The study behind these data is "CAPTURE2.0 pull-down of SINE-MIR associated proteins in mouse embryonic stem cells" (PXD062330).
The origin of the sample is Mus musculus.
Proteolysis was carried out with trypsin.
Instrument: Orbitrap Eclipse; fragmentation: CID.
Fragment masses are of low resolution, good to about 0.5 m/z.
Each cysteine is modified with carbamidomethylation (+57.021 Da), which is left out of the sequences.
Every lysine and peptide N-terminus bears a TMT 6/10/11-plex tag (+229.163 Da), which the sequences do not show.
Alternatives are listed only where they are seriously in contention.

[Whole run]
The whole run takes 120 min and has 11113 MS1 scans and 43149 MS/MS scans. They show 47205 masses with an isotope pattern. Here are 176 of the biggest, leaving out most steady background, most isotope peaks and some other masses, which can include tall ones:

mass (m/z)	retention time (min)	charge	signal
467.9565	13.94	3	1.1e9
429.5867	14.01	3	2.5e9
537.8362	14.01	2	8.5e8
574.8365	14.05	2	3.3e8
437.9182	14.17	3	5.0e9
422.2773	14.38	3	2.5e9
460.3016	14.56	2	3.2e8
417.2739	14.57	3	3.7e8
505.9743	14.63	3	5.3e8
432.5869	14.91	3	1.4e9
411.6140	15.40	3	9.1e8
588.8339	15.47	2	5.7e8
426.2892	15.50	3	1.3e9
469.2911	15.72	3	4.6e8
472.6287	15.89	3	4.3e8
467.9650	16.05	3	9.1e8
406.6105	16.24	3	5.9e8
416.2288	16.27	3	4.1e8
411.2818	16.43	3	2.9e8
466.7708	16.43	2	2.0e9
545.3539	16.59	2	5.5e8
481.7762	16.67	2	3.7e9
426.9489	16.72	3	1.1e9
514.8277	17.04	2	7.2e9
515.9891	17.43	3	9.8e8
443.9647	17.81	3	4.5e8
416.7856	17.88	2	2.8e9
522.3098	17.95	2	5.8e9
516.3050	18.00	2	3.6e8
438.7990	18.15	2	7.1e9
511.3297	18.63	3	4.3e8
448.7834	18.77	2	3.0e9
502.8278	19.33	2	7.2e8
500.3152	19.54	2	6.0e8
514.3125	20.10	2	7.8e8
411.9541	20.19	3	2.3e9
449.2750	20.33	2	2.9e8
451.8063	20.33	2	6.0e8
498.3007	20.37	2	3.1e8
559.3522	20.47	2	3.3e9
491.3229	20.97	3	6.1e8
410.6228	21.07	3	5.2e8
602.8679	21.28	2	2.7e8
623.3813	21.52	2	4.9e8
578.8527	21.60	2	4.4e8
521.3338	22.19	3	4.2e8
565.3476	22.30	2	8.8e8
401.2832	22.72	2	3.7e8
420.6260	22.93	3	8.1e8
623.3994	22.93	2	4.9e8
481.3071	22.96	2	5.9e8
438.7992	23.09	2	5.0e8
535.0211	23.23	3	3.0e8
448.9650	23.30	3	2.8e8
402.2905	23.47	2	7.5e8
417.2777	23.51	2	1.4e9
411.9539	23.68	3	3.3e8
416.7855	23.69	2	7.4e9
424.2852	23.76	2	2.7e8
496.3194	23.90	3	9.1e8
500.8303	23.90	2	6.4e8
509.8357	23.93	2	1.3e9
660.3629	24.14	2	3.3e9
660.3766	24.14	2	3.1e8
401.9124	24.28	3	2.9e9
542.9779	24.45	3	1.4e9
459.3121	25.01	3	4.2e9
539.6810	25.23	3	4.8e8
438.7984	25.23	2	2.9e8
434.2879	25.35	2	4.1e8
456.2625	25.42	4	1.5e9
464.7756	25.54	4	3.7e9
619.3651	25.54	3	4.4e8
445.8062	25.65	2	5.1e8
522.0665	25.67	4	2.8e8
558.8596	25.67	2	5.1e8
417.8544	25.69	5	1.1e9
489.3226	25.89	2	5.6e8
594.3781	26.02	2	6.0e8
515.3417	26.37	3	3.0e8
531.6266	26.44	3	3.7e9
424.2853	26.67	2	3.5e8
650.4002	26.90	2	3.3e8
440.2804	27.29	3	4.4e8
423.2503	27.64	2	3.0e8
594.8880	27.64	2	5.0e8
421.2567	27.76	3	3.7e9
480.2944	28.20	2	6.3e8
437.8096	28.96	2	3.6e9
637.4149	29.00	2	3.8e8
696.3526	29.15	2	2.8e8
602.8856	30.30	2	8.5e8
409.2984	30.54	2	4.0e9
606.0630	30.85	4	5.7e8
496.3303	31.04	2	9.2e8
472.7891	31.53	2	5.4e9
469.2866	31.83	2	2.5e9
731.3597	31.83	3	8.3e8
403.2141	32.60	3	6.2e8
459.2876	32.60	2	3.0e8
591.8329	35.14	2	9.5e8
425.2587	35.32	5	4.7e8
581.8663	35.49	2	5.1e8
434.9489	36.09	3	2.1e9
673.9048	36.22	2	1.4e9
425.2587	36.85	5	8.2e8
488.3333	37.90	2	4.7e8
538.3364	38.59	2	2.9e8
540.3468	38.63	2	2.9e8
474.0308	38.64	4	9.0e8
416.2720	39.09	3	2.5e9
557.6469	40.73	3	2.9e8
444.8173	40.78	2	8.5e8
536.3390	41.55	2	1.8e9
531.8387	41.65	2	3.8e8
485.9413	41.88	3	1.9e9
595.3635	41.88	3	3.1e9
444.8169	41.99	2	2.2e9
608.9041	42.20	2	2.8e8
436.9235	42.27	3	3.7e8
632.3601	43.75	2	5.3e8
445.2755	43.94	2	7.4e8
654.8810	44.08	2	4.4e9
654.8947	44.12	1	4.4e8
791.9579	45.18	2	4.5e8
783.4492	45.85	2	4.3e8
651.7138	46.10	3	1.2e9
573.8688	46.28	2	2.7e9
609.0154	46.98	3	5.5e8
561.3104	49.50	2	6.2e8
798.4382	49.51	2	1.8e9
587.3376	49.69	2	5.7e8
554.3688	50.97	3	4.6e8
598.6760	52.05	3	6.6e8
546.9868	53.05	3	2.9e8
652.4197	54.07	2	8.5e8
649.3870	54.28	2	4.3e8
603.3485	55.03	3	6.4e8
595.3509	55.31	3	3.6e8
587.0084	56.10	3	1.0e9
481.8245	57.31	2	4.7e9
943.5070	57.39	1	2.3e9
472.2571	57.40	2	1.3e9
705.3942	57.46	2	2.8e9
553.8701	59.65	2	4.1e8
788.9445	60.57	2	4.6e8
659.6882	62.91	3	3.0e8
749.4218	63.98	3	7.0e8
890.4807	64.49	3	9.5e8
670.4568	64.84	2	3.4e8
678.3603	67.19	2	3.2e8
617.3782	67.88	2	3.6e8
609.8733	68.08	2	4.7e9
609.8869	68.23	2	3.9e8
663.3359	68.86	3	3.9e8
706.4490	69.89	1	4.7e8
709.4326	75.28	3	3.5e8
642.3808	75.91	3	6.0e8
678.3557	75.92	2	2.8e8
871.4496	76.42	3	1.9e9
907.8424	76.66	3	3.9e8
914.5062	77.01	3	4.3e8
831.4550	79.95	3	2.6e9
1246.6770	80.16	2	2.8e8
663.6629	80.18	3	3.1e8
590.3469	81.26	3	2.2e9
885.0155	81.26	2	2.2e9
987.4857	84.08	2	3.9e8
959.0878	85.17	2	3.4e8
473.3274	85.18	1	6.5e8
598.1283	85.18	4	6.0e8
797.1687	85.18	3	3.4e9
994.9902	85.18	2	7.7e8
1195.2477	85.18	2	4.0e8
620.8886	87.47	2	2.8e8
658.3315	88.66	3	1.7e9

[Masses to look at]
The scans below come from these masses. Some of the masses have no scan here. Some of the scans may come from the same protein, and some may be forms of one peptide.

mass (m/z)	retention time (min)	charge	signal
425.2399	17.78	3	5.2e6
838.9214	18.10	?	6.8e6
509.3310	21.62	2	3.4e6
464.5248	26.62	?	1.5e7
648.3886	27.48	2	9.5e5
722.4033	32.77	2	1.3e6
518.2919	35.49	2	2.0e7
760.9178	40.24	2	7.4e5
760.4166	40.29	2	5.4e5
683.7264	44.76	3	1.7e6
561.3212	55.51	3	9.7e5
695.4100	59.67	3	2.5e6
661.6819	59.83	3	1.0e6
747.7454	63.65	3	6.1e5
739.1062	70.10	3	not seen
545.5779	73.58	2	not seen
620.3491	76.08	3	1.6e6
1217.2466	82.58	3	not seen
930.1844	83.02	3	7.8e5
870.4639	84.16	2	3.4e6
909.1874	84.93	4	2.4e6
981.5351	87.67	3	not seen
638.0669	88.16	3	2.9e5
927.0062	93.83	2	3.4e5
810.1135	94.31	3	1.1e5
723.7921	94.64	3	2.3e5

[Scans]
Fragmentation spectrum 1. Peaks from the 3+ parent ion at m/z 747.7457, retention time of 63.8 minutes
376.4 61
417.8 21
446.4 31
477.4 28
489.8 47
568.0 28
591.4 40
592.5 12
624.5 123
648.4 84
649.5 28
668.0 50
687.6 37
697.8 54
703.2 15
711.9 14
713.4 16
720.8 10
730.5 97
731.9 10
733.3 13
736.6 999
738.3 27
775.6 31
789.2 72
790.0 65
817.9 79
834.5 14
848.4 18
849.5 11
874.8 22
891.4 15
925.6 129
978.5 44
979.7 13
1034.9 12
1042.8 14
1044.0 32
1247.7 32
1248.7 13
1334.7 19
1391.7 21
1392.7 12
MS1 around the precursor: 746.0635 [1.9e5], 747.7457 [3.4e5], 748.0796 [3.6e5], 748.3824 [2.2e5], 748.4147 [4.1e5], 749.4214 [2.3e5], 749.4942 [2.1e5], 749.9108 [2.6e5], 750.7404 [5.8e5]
Proposed sequence: unassigned

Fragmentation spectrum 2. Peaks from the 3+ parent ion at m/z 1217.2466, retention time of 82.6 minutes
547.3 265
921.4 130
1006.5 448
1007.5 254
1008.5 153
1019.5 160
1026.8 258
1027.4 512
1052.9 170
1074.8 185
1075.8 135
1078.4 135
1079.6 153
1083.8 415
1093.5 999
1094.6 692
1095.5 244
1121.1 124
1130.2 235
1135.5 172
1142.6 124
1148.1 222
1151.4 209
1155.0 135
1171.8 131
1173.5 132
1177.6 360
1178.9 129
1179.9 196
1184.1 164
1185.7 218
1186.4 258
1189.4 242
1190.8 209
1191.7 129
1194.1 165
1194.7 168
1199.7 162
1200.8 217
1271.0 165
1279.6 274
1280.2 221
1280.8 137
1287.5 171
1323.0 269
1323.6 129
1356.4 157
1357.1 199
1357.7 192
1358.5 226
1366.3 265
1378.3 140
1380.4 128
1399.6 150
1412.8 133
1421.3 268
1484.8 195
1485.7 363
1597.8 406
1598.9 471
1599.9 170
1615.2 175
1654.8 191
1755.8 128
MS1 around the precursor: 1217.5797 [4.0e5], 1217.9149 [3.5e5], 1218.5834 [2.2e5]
Proposed sequence: VFAWGMGTNYQLGTGQDEDAWSPVEM(+15.99)TGK
P(correct): 0.90
Fragment ions:
| m/z | ion |
|---|---|
| 1006.5 | y7 |
| 1093.5 | y8 |
| 1279.6 | y9 |
| 1027.4 | y17++ |
| 1083.8 | y18++ |
| 547.3 | b3 |
| 921.4 | b6 |
| 1079.6 | b8 |
| 1484.8 | b11 |
| 1597.8 | b12 |
| 1654.8 | b13 |
| 1755.8 | b14 |
| 1019.5 | b17-H2O++ |
| 1007.5 | y7 isotope |
| 1094.6 | y8 isotope |
| 1598.9 | b12 isotope |

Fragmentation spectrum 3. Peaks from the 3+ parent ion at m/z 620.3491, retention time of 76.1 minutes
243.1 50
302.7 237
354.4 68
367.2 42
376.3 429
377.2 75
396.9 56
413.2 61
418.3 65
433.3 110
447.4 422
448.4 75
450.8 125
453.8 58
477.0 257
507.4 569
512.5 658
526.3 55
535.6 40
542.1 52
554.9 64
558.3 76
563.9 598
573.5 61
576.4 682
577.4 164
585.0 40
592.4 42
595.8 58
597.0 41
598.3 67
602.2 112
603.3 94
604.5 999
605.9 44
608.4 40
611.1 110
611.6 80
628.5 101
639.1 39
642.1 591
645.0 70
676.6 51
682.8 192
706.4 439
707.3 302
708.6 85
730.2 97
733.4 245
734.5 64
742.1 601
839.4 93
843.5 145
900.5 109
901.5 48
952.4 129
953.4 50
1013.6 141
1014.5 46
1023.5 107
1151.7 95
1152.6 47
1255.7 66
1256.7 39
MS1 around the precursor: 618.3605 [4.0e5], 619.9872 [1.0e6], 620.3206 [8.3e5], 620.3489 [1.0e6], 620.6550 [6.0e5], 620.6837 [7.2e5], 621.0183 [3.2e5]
Proposed sequence: DNN(+0.98)GVIGLLEPMK
P(correct): 0.80
Other possibilities: DN(+0.98)NGVIGLLEPMK - 0.15
The doubt is over which residue is modified.
Fragment ions (best match):
| m/z | ion |
|---|---|
| 376.3 | y1 |
| 604.5 | y3 |
| 302.7 | y3++ |
| 733.4 | y4 |
| 367.2 | y4++ |
| 843.5 | b6 |
| 900.5 | b7 |
| 450.8 | b7++ |
| 1013.6 | b8 |
| 563.9 | b9++ |
| 1255.7 | b10 |
| 628.5 | b10++ |
| 605.9 | y9-H2O++ |
| 413.2 | b6-H2O++ |
| 554.9 | b9-H2O++ |
| 507.4 | y2 or b8++ |
| 377.2 | y1 isotope |
| 734.5 | y4 isotope |
| 901.5 | b7 isotope |
| 1014.5 | b8 isotope |
| 1256.7 | b10 isotope |

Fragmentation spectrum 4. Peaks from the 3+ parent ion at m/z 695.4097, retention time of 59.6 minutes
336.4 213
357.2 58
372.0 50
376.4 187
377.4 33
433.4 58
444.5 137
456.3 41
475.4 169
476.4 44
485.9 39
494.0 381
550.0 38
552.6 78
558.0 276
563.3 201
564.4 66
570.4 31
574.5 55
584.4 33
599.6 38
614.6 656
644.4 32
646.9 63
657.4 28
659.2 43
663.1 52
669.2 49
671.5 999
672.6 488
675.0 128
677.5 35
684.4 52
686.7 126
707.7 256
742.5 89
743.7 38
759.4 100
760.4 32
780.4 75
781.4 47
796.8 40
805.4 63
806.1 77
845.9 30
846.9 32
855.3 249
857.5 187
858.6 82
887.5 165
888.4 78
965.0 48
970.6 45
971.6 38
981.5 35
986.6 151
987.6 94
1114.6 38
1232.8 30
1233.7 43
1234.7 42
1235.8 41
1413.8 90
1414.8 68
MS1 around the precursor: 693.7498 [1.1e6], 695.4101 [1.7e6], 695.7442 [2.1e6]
Proposed sequence: SM(+15.99)VPVQVQLDAPVVK
P(correct): 0.99
Fragment ions:
| m/z | ion |
|---|---|
| 376.4 | y1 |
| 475.4 | y2 |
| 574.5 | y3 |
| 671.5 | y4 |
| 336.4 | y4++ |
| 742.5 | y5 |
| 857.5 | y6 |
| 970.6 | y7 |
| 485.9 | y7++ |
| 550.0 | y8++ |
| 599.6 | y9++ |
| 563.3 | b3 |
| 759.4 | b5 |
| 887.5 | b6 |
| 444.5 | b6++ |
| 986.6 | b7 |
| 494.0 | b7++ |
| 1114.6 | b8 |
| 558.0 | b8++ |
| 614.6 | b9++ |
| 1413.8 | b11 |
| 707.7 | b11++ |
| 855.3 | b14++ |
| 377.4 | y1 isotope |
| 476.4 | y2 isotope |
| 564.4 | b3 isotope |
| 672.6 | y4 isotope |
| 743.7 | y5 isotope |
| 760.4 | b5 isotope |
| 858.6 | y6 isotope |
| 888.4 | b6 isotope |
| 987.6 | b7 isotope |
| 1414.8 | b11 isotope |

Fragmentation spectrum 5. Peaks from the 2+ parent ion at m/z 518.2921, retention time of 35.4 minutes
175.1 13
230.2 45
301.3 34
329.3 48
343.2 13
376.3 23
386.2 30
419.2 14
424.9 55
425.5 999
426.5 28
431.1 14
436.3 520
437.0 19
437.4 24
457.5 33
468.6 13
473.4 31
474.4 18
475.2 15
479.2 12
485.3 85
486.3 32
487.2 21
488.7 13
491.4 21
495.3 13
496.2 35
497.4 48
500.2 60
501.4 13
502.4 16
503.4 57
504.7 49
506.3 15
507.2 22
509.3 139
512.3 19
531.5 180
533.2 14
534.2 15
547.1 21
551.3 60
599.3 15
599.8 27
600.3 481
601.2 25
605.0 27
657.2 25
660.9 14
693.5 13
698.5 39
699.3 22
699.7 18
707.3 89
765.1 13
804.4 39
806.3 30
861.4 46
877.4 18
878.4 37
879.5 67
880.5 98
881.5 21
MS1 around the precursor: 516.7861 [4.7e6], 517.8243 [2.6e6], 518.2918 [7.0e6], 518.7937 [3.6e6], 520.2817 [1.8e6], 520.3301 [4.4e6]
Proposed sequence: VEAANFR
P(correct): 0.70
Fragment ions:
| m/z | ion |
|---|---|
| 436.3 | y3 |
| 507.2 | y4 |
| 707.3 | y6 |
| 329.3 | b1 |
| 600.3 | b4 |
| 861.4 | b6 |
| 301.3 | a1 |
| 509.3 | prec-H2O++ |
| 601.2 | b4 isotope |

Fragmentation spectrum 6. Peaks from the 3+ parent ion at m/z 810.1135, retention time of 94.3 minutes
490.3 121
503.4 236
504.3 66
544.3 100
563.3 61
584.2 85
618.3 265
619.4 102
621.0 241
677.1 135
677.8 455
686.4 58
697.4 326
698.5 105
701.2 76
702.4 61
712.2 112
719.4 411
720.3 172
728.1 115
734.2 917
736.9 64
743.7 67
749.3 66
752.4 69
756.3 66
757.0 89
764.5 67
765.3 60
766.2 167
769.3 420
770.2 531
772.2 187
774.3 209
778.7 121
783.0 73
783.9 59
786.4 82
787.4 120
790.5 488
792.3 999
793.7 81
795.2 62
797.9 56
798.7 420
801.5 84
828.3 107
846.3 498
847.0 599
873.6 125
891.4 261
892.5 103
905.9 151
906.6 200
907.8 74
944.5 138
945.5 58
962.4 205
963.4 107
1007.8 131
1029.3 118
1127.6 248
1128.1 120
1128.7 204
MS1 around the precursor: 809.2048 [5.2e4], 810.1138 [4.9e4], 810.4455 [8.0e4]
Proposed sequence: DPAALPALFDLLATATDSQIR
P(correct): 0.90
Fragment ions:
| m/z | ion |
|---|---|
| 503.4 | y4 |
| 618.3 | y5 |
| 719.4 | y6 |
| 790.5 | y7 |
| 891.4 | y8 |
| 962.4 | y9 |
| 697.4 | b5 |
| 621.0 | b10++ |
| 677.8 | b11++ |
| 734.2 | b12++ |
| 769.3 | b13++ |
| 1127.6 | b20++ |
| 504.3 | y4 isotope |
| 619.4 | y5 isotope |
| 698.5 | b5 isotope |
| 720.3 | y6 isotope |
| 892.5 | y8 isotope |
| 963.4 | y9 isotope |

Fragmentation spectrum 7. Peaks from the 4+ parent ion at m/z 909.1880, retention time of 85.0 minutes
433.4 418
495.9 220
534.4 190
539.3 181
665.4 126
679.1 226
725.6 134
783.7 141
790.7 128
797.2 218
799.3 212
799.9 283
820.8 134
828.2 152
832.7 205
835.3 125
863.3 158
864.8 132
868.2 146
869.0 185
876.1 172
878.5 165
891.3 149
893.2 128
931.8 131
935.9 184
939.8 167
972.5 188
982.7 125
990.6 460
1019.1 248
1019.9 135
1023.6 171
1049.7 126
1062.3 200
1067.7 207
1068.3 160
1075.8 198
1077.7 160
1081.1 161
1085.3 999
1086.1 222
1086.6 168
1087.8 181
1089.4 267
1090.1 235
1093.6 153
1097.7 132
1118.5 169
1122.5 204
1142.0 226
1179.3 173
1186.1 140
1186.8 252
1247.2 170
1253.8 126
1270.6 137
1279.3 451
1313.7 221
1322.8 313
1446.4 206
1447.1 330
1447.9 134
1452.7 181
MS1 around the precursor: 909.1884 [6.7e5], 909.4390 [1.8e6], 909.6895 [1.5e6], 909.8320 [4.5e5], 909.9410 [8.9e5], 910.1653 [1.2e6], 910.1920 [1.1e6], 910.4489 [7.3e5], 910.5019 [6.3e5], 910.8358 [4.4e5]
Compared with scan 2, this peptide measures about 16.00 Da lighter. Shifted by that mass, divided by the ion's charge: scan 2's y7 to 990.6, y8 to 1077.7, y17++ to 1019.1, y18++ to 1075.8.
Proposed sequence: VFAWGMGTNYQLGTGQDEDAWSPVEMTGK
P(correct): 0.90
Fragment ions:
| m/z | ion |
|---|---|
| 433.4 | y2 |
| 534.4 | y3 |
| 665.4 | y4 |
| 990.6 | y7 |
| 1077.7 | y8 |
| 725.6 | y11++ |
| 1019.1 | y17++ |
| 1075.8 | y18++ |
| 878.5 | b14++ |
| 1186.1 | b20++ |
| 1279.3 | b21++ |
| 1322.8 | b22++ |
| 972.5 | y7-H2O |

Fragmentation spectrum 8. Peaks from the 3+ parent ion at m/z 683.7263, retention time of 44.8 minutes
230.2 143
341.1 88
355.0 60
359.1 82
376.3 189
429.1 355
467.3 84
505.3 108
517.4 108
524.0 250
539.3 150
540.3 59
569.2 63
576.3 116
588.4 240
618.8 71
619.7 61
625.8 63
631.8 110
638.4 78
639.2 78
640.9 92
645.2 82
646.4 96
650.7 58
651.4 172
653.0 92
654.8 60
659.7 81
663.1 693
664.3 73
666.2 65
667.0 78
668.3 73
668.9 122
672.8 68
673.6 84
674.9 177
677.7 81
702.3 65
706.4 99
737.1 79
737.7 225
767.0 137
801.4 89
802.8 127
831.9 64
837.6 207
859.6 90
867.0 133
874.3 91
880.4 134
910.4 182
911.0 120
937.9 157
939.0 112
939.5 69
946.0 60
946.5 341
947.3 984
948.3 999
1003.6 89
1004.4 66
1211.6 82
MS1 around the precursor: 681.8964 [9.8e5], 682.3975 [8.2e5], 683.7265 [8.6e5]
Proposed sequence: SAEEVEEIKAEK
P(correct): 0.99
Fragment ions:
| m/z | ion |
|---|---|
| 376.3 | y1 |
| 505.3 | y2 |
| 576.3 | y3 |
| 467.3 | y4++ |
| 524.0 | y5++ |
| 588.4 | y6++ |
| 653.0 | y7++ |
| 702.3 | y8++ |
| 767.0 | y9++ |
| 831.9 | y10++ |
| 867.0 | y11++ |
| 517.4 | b3 |
| 646.4 | b4 |
| 874.3 | b6 |
| 1003.6 | b7 |
| 737.7 | b9++ |
| 837.6 | b11++ |
| 429.1 | b6-H2O++ |
| 1004.4 | b7 isotope |

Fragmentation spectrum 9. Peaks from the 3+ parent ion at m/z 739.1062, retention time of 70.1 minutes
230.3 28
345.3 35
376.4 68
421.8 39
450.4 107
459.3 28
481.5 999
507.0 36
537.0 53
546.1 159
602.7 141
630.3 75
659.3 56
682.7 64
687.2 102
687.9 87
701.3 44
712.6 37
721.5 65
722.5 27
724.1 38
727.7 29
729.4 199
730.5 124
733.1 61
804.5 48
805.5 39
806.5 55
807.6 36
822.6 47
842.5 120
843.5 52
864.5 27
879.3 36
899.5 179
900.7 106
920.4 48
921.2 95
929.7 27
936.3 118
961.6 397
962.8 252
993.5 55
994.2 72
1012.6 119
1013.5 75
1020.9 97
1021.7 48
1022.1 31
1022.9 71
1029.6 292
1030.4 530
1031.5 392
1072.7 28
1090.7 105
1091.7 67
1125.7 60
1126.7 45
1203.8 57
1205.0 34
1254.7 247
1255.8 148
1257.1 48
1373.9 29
Proposed sequence: DNNGVIGLLEPMKK
P(correct): 0.99
Fragment ions:
| m/z | ion |
|---|---|
| 376.4 | y1 |
| 864.5 | y3 |
| 961.6 | y4 |
| 481.5 | y4++ |
| 1090.7 | y5 |
| 546.1 | y5++ |
| 1203.8 | y6 |
| 602.7 | y6++ |
| 1373.9 | y8 |
| 687.9 | y8++ |
| 879.3 | y12++ |
| 936.3 | y13++ |
| 345.3 | b1 |
| 459.3 | b2 |
| 630.3 | b4 |
| 729.4 | b5 |
| 842.5 | b6 |
| 899.5 | b7 |
| 450.4 | b7++ |
| 1012.6 | b8 |
| 507.0 | b8++ |
| 1125.7 | b9 |
| 1254.7 | b10 |
| 1072.7 | y5-H2O |
| 701.3 | a5 |
| 843.5 | b6 isotope |
| 900.7 | b7 isotope |
| 1013.5 | b8 isotope |
| 1091.7 | y5 isotope |
| 1126.7 | b9 isotope |
| 1205.0 | y6 isotope |
| 1255.8 | b10 isotope |

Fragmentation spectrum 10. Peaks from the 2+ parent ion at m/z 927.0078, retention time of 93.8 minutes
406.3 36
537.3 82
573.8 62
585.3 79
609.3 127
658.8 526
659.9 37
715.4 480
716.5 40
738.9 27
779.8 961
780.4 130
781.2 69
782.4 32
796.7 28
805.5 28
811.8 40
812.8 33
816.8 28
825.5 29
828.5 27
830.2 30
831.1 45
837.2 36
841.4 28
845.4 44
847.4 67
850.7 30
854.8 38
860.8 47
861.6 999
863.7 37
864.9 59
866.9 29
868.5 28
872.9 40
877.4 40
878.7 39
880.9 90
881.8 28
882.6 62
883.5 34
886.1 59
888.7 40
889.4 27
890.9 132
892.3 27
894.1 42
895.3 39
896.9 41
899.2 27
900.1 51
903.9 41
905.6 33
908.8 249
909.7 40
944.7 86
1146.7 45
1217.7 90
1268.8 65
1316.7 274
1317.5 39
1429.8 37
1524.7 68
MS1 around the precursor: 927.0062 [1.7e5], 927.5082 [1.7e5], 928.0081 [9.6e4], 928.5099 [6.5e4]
Proposed sequence: VGAGAPVYMAAVLEYL
P(correct): 0.90
Fragment ions:
| m/z | ion |
|---|---|
| 537.3 | y4 |
| 1268.8 | y11 |
| 1524.7 | y15 |
| 585.3 | b5 |
| 944.7 | b8 |
| 1146.7 | b10 |
| 1217.7 | b11 |
| 1316.7 | b12 |
| 1429.8 | b13 |
| 406.3 | y3-H2O |

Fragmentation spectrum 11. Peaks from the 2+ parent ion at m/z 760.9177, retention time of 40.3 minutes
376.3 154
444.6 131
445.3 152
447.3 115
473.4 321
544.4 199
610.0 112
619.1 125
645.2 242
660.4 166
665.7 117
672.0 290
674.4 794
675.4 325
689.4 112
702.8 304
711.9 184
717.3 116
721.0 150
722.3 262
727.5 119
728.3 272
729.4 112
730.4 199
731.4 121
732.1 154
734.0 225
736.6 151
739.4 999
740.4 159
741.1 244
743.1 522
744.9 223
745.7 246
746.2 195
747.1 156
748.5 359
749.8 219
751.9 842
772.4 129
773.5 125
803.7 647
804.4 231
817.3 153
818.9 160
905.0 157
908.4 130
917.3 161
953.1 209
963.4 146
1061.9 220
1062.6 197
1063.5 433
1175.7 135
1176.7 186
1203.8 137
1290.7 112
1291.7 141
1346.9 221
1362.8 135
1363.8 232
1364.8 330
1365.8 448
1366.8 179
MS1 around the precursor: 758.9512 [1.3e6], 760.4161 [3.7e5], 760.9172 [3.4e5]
Proposed sequence: SSGSAEQSLVGLR at M+1
P(correct): 0.55
Fragment ions:
| m/z | ion |
|---|---|
| 772.4 | y7 |
| 1203.8 | y12 |
| 619.1 | b5 |
| 748.5 | b6 |
| 963.4 | b8 |
| 1175.7 | b10 |
| 730.4 | b6-H2O |
| 376.3 | a2 |
| 751.9 | prec-H2O++ |
| 731.4 | b6-H2O isotope |

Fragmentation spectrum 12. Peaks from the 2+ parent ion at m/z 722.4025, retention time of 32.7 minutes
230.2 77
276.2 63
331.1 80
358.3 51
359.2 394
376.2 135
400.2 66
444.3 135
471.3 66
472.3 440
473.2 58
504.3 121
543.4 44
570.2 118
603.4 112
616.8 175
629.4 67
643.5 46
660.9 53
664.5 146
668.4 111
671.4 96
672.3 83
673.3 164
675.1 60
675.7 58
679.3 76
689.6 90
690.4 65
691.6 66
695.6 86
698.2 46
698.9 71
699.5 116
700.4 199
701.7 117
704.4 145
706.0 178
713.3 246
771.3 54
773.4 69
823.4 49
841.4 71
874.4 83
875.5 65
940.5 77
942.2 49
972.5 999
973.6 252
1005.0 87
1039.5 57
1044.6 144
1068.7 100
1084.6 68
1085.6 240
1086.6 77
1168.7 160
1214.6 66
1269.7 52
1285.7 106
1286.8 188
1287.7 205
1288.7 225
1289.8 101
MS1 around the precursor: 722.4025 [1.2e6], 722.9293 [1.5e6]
Proposed sequence: EIPVTAAQETR
P(correct): 0.99
Fragment ions:
| m/z | ion |
|---|---|
| 276.2 | y2 |
| 972.5 | y9 |
| 1085.6 | y10 |
| 543.4 | y10++ |
| 359.2 | b1 |
| 472.3 | b2 |
| 668.4 | b4 |
| 1039.5 | b8 |
| 1168.7 | b9 |
| 1269.7 | b10 |
| 331.1 | a1 |
| 444.3 | a2 |
| 713.3 | prec-H2O++ |
| 473.2 | b2 isotope |
| 973.6 | y9 isotope |
| 1086.6 | y10 isotope |

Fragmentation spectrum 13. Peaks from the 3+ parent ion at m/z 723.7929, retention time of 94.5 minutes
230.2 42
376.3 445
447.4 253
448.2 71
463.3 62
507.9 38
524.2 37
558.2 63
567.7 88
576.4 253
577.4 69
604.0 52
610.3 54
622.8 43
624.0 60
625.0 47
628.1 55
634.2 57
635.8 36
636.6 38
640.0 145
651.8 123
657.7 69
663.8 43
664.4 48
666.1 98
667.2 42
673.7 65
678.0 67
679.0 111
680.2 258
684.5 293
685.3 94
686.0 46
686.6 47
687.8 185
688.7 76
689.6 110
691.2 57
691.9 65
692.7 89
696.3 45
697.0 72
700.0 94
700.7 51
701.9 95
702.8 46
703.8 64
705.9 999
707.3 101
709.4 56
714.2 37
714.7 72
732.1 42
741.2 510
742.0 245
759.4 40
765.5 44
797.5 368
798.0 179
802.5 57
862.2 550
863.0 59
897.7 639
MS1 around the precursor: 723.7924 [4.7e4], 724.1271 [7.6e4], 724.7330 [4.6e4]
Proposed sequence: VIPILPALSYALLEAK
P(correct): 0.90
Fragment ions:
| m/z | ion |
|---|---|
| 376.3 | y1 |
| 447.4 | y2 |
| 576.4 | y3 |
| 689.6 | y4 |
| 802.5 | y5 |
| 759.4 | y12++ |
| 765.5 | b5 |
| 567.7 | b9++ |
| 684.5 | b11++ |
| 741.2 | b12++ |
| 797.5 | b13++ |
| 862.2 | b14++ |
| 897.7 | b15++ |
| 640.0 | b10-H2O++ |
| 448.2 | y2 isotope |
| 577.4 | y3 isotope |

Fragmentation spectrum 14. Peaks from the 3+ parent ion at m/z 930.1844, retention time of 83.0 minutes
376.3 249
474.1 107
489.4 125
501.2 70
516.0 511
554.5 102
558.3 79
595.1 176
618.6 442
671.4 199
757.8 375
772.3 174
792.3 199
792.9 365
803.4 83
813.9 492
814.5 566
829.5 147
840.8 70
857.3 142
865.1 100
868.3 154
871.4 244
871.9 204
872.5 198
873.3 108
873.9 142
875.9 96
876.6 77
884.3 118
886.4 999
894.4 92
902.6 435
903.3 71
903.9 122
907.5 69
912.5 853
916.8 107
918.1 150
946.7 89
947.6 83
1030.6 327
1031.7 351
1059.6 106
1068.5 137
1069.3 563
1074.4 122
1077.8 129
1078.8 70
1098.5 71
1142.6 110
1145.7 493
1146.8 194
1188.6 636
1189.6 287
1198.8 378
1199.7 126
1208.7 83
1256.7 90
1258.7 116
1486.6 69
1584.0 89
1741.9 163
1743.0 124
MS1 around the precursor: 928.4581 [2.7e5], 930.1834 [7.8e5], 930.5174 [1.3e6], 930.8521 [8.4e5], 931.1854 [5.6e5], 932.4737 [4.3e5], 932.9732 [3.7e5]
Proposed sequence: LSEITEELVQPDTFQPVTVGK
P(correct): 0.65
Fragment ions:
| m/z | ion |
|---|---|
| 376.3 | y1 |
| 829.5 | y6 |
| 1059.6 | y17++ |
| 902.6 | b6 |
| 1031.7 | b7 |
| 1584.0 | b12 |
| 792.9 | b12++ |
| 916.8 | b14++ |
| 907.5 | b14-H2O++ |

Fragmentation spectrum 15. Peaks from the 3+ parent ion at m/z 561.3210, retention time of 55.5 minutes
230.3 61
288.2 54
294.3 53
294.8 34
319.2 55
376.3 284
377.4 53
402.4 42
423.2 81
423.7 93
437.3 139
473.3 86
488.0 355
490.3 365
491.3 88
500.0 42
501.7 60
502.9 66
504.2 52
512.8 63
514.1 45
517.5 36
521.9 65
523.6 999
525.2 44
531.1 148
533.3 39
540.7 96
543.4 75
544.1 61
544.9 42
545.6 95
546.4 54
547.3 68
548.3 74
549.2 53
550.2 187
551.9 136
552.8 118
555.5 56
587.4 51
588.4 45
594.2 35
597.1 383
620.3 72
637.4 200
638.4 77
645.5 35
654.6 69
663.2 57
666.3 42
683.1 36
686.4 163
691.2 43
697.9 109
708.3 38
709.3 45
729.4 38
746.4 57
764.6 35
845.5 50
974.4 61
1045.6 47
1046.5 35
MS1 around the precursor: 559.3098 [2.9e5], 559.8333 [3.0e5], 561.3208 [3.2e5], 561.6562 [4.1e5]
Proposed sequence: TQSSLVEAFNK
P(correct): 0.99
Fragment ions:
| m/z | ion |
|---|---|
| 376.3 | y1 |
| 490.3 | y2 |
| 637.4 | y3 |
| 708.3 | y4 |
| 746.4 | b5 |
| 845.5 | b6 |
| 423.7 | b6++ |
| 974.4 | b7 |
| 488.0 | b7++ |
| 1045.6 | b8 |
| 523.6 | b8++ |
| 597.1 | b9++ |
| 473.3 | y2-NH3 |
| 377.4 | y1 isotope |
| 491.3 | y2 isotope |
| 638.4 | y3 isotope |
| 1046.5 | b8 isotope |

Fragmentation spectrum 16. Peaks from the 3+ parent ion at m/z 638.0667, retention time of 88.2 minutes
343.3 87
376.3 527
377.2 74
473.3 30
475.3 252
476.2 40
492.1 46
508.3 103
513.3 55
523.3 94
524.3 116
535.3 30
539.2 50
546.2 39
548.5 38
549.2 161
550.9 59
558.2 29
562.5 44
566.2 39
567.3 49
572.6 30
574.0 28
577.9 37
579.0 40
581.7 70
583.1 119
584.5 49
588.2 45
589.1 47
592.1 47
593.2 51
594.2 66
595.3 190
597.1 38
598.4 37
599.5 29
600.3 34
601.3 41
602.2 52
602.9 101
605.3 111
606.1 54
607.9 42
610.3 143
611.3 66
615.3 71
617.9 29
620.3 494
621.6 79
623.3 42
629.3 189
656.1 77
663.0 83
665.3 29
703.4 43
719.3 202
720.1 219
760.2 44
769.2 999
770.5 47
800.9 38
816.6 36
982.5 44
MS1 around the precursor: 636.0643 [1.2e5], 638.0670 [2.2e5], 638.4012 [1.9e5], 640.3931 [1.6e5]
Proposed sequence: IPASGISQILDLVK
P(correct): 0.99
Fragment ions:
| m/z | ion |
|---|---|
| 376.3 | y1 |
| 475.3 | y2 |
| 703.4 | y4 |
| 816.6 | y5 |
| 629.3 | y9++ |
| 343.3 | b1 |
| 598.4 | b4 |
| 549.2 | b9++ |
| 605.3 | b10++ |
| 663.0 | b11++ |
| 719.3 | b12++ |
| 769.2 | b13++ |
| 620.3 | y9-H2O++ |
| 377.2 | y1 isotope |
| 476.2 | y2 isotope |

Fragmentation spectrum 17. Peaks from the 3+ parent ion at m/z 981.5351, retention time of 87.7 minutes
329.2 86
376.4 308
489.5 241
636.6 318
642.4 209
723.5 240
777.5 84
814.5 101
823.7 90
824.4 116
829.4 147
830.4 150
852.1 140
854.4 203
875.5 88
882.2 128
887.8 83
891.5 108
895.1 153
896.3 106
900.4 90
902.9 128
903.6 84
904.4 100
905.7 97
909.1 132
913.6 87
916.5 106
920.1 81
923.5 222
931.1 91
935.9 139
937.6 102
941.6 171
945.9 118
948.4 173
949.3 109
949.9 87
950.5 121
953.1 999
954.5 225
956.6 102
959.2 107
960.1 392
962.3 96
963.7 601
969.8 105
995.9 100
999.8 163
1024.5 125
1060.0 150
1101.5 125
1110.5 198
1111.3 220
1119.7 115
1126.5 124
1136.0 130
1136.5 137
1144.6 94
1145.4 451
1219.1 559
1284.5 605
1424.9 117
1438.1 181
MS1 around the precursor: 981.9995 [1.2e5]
Proposed sequence: VPSEPDPPAPLAEGAFLAETSFLK at M+1
P(correct): 0.99
Fragment ions:
| m/z | ion |
|---|---|
| 376.4 | y1 |
| 489.5 | y2 |
| 636.6 | y3 |
| 723.5 | y4 |
| 824.4 | y5 |
| 1024.5 | y7 |
| 329.2 | b1 |
| 642.4 | b4 |
| 854.4 | b6 |
| 829.4 | b15++ |
| 1110.5 | b20++ |
| 1119.7 | b9 or y8-H2O |

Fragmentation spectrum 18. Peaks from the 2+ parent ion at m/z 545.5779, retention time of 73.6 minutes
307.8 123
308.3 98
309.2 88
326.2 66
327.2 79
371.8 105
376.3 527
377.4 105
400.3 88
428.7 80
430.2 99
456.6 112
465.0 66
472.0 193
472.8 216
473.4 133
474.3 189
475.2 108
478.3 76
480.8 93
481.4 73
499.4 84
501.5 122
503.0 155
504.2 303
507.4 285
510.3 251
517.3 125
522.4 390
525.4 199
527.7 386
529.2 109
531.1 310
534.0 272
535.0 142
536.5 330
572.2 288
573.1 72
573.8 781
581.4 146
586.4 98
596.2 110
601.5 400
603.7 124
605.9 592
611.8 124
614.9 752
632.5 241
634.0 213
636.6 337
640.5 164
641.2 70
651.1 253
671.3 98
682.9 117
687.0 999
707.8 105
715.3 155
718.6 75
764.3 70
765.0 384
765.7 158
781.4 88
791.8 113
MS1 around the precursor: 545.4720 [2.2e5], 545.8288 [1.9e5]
Proposed sequence: no peptide assigned

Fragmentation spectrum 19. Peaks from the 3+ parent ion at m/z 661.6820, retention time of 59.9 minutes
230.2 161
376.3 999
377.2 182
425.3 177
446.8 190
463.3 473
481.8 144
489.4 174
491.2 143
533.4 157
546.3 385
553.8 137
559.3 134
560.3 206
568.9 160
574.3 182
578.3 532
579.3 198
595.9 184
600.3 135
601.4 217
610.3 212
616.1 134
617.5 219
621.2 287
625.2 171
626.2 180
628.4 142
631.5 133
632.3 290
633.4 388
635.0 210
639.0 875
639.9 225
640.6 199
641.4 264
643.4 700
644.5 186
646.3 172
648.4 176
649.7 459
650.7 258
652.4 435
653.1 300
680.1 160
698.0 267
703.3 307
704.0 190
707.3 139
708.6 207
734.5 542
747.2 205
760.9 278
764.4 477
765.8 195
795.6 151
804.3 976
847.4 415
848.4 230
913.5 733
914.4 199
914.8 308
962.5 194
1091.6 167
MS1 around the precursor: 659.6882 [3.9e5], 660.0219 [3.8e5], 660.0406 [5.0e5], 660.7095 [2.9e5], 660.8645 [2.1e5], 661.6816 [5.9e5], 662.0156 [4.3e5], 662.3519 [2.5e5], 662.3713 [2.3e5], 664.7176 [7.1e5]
Proposed sequence: YDLILDEQGEDSK
P(correct): 0.99
Fragment ions:
| m/z | ion |
|---|---|
| 376.3 | y1 |
| 463.3 | y2 |
| 578.3 | y3 |
| 707.3 | y4 |
| 764.4 | y5 |
| 446.8 | y6++ |
| 568.9 | y8++ |
| 734.5 | b4 |
| 847.4 | b5 |
| 962.5 | b6 |
| 481.8 | b6++ |
| 1091.6 | b7 |
| 546.3 | b7++ |
| 610.3 | b8++ |
| 639.0 | b9++ |
| 703.3 | b10++ |
| 760.9 | b11++ |
| 804.3 | b12++ |
| 601.4 | b8-H2O++ |
| 377.2 | y1 isotope |
| 579.3 | y3 isotope |
| 848.4 | b5 isotope |

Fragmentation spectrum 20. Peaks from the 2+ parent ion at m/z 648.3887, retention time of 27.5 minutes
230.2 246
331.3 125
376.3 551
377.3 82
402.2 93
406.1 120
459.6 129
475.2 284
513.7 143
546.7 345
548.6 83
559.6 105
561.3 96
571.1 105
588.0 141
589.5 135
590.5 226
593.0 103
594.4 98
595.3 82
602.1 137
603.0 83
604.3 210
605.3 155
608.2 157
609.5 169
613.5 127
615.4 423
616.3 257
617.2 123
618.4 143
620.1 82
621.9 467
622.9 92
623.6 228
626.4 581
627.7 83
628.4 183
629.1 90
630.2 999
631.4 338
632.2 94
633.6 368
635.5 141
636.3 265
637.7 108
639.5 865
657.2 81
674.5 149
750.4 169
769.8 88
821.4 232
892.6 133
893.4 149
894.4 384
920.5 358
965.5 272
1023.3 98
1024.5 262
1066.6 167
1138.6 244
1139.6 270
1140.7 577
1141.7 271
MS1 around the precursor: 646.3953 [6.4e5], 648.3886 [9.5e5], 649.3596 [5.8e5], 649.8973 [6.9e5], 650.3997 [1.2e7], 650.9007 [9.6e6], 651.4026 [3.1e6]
Proposed sequence: TAGYQAVK
P(correct): 0.99
Fragment ions:
| m/z | ion |
|---|---|
| 376.3 | y1 |
| 475.2 | y2 |
| 674.5 | y4 |
| 894.4 | y6 |
| 965.5 | y7 |
| 331.3 | b1 |
| 402.2 | b2 |
| 750.4 | b5 |
| 821.4 | b6 |
| 920.5 | b7 |
| 604.3 | b4-H2O |
| 639.5 | prec-H2O++ |
| 377.3 | y1 isotope |

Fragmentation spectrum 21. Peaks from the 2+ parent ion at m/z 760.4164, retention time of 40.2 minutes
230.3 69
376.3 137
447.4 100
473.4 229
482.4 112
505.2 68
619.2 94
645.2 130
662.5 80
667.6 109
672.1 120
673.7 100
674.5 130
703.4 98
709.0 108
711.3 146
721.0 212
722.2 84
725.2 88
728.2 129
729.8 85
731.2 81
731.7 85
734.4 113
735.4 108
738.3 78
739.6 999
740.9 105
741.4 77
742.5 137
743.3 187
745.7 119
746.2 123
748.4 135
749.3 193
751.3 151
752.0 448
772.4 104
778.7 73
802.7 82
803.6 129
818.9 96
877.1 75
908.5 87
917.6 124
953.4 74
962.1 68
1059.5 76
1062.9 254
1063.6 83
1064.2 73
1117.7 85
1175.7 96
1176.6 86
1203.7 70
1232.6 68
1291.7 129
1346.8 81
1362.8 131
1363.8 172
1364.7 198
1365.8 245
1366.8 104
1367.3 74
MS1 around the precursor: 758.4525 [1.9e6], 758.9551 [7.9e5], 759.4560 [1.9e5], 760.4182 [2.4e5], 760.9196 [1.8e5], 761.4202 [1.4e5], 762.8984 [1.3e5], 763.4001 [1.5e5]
Proposed sequence: SSGSAEQSLVGLR
P(correct): 0.90
Fragment ions:
| m/z | ion |
|---|---|
| 772.4 | y7 |
| 1203.7 | y12 |
| 619.2 | b5 |
| 748.4 | b6 |
| 1175.7 | b10 |
| 1232.6 | b11 |
| 376.3 | a2 |
| 751.3 | prec-H2O++ |
| 1176.6 | b10 isotope |

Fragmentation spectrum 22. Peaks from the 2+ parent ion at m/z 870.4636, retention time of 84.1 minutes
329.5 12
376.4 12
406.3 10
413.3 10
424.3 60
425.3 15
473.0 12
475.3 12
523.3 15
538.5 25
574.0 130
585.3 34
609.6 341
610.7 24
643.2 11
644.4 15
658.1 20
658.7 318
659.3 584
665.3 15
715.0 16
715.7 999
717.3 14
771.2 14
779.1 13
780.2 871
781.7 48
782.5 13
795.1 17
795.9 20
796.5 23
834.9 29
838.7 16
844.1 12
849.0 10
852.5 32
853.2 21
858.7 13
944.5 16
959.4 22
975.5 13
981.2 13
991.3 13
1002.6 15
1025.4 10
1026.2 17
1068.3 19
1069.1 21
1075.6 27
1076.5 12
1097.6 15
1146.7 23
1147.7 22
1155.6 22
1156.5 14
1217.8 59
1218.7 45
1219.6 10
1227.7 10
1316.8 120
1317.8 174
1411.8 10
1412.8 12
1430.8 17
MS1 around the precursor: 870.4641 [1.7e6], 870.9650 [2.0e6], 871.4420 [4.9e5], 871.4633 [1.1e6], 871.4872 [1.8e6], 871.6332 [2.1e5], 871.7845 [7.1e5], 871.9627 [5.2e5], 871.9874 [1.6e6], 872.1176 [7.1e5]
Relative to scan 10, this peptide measures about 113.09 Da lighter. Shared peaks include scan 10's b5, b10, b11 and b12. Moved by the same mass: scan 10's y4 to 424.3 (y3 here), y11 to 1155.6 (y10 here).
Proposed sequence: VGAGAPVYMAAVLEY
P(correct): 0.90
Fragment ions:
| m/z | ion |
|---|---|
| 424.3 | y3 |
| 796.5 | y7 |
| 959.4 | y8 |
| 1155.6 | y10 |
| 585.3 | b5 |
| 781.7 | b7 |
| 1075.6 | b9 |
| 1146.7 | b10 |
| 1217.8 | b11 |
| 1316.8 | b12 |
| 425.3 | y3 isotope |
| 1076.5 | b9 isotope |
| 1156.5 | y10 isotope |
| 1218.7 | b11 isotope |

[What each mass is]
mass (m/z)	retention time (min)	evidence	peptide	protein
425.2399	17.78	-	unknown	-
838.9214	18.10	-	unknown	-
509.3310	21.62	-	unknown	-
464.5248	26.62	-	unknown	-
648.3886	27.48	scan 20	TAGYQAVK	Senp1
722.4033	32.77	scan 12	EIPVTAAQETR	Senp1
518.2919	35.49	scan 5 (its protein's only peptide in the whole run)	VEAANFR (uncertain)	Ggt7, if the peptide is right (rests on one peptide)
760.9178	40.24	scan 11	SSGSAEQSLVGLR at M+1 (uncertain)	Znf687, if the peptide is right
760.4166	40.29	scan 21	SSGSAEQSLVGLR	Znf687
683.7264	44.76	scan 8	SAEEVEEIKAEK	Ppil4
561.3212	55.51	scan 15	TQSSLVEAFNK	Znf687
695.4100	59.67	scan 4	SM(+15.99)VPVQVQLDAPVVK	Rcc1
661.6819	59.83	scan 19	YDLILDEQGEDSK	Ppil4
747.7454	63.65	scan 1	unknown	-
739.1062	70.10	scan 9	DNNGVIGLLEPMKK	Rcc1
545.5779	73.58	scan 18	unknown	-
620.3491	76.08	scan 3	DNN(+0.98)GVIGLLEPMK (site uncertain)	Rcc1
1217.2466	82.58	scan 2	VFAWGMGTNYQLGTGQDEDAWSPVEM(+15.99)TGK	Rcc1
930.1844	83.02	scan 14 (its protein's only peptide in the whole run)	LSEITEELVQPDTFQPVTVGK (uncertain)	Ric1, if the peptide is right (rests on one peptide)
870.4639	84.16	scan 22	VGAGAPVYMAAVLEY	H2ac21 (or a close relative)
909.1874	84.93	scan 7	VFAWGMGTNYQLGTGQDEDAWSPVEMTGK	Rcc1
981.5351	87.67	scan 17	VPSEPDPPAPLAEGAFLAETSFLK at M+1	Znf687
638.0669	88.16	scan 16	IPASGISQILDLVK	Prim2
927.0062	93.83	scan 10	VGAGAPVYMAAVLEYL	H2ac21 (or a close relative)
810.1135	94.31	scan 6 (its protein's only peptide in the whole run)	DPAALPALFDLLATATDSQIR	Ipo4 (rests on one peptide)
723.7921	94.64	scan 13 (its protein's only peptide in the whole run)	VIPILPALSYALLEAK	Tasor2 (rests on one peptide)

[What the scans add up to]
- Scans 2, 3, 4, 7 and 9: 4 peptides of Regulator of chromosome condensation (Rcc1, Q8VE37). These scans cover residues 148-176 and 366-394 of its 421 residues.
- Scans 8 and 19: 2 peptides of Peptidyl-prolyl cis-trans isomerase-like 4 (Ppil4, Q9CXG3). These scans cover residues 204-215 and 363-375 of its 492 residues.
- Scans 10 and 22: 2 peptides of Histone H2A type 2-B (H2ac21, Q64522). These scans cover residues 44-59 of its 130 residues. Each could also come from a close relative.
- Scans 12 and 20: 2 peptides of Sentrin-specific protease 1 (Senp1, P59110). These scans cover residues 393-403 and 499-506 of its 640 residues.
- Scans 15, 17 and 21: 3 peptides of Zinc finger protein 687 (Znf687, Q9D2D7). These scans cover residues 349-372, 493-503 and 1117-1129 of its 1237 residues. Scan 11 may belong here too.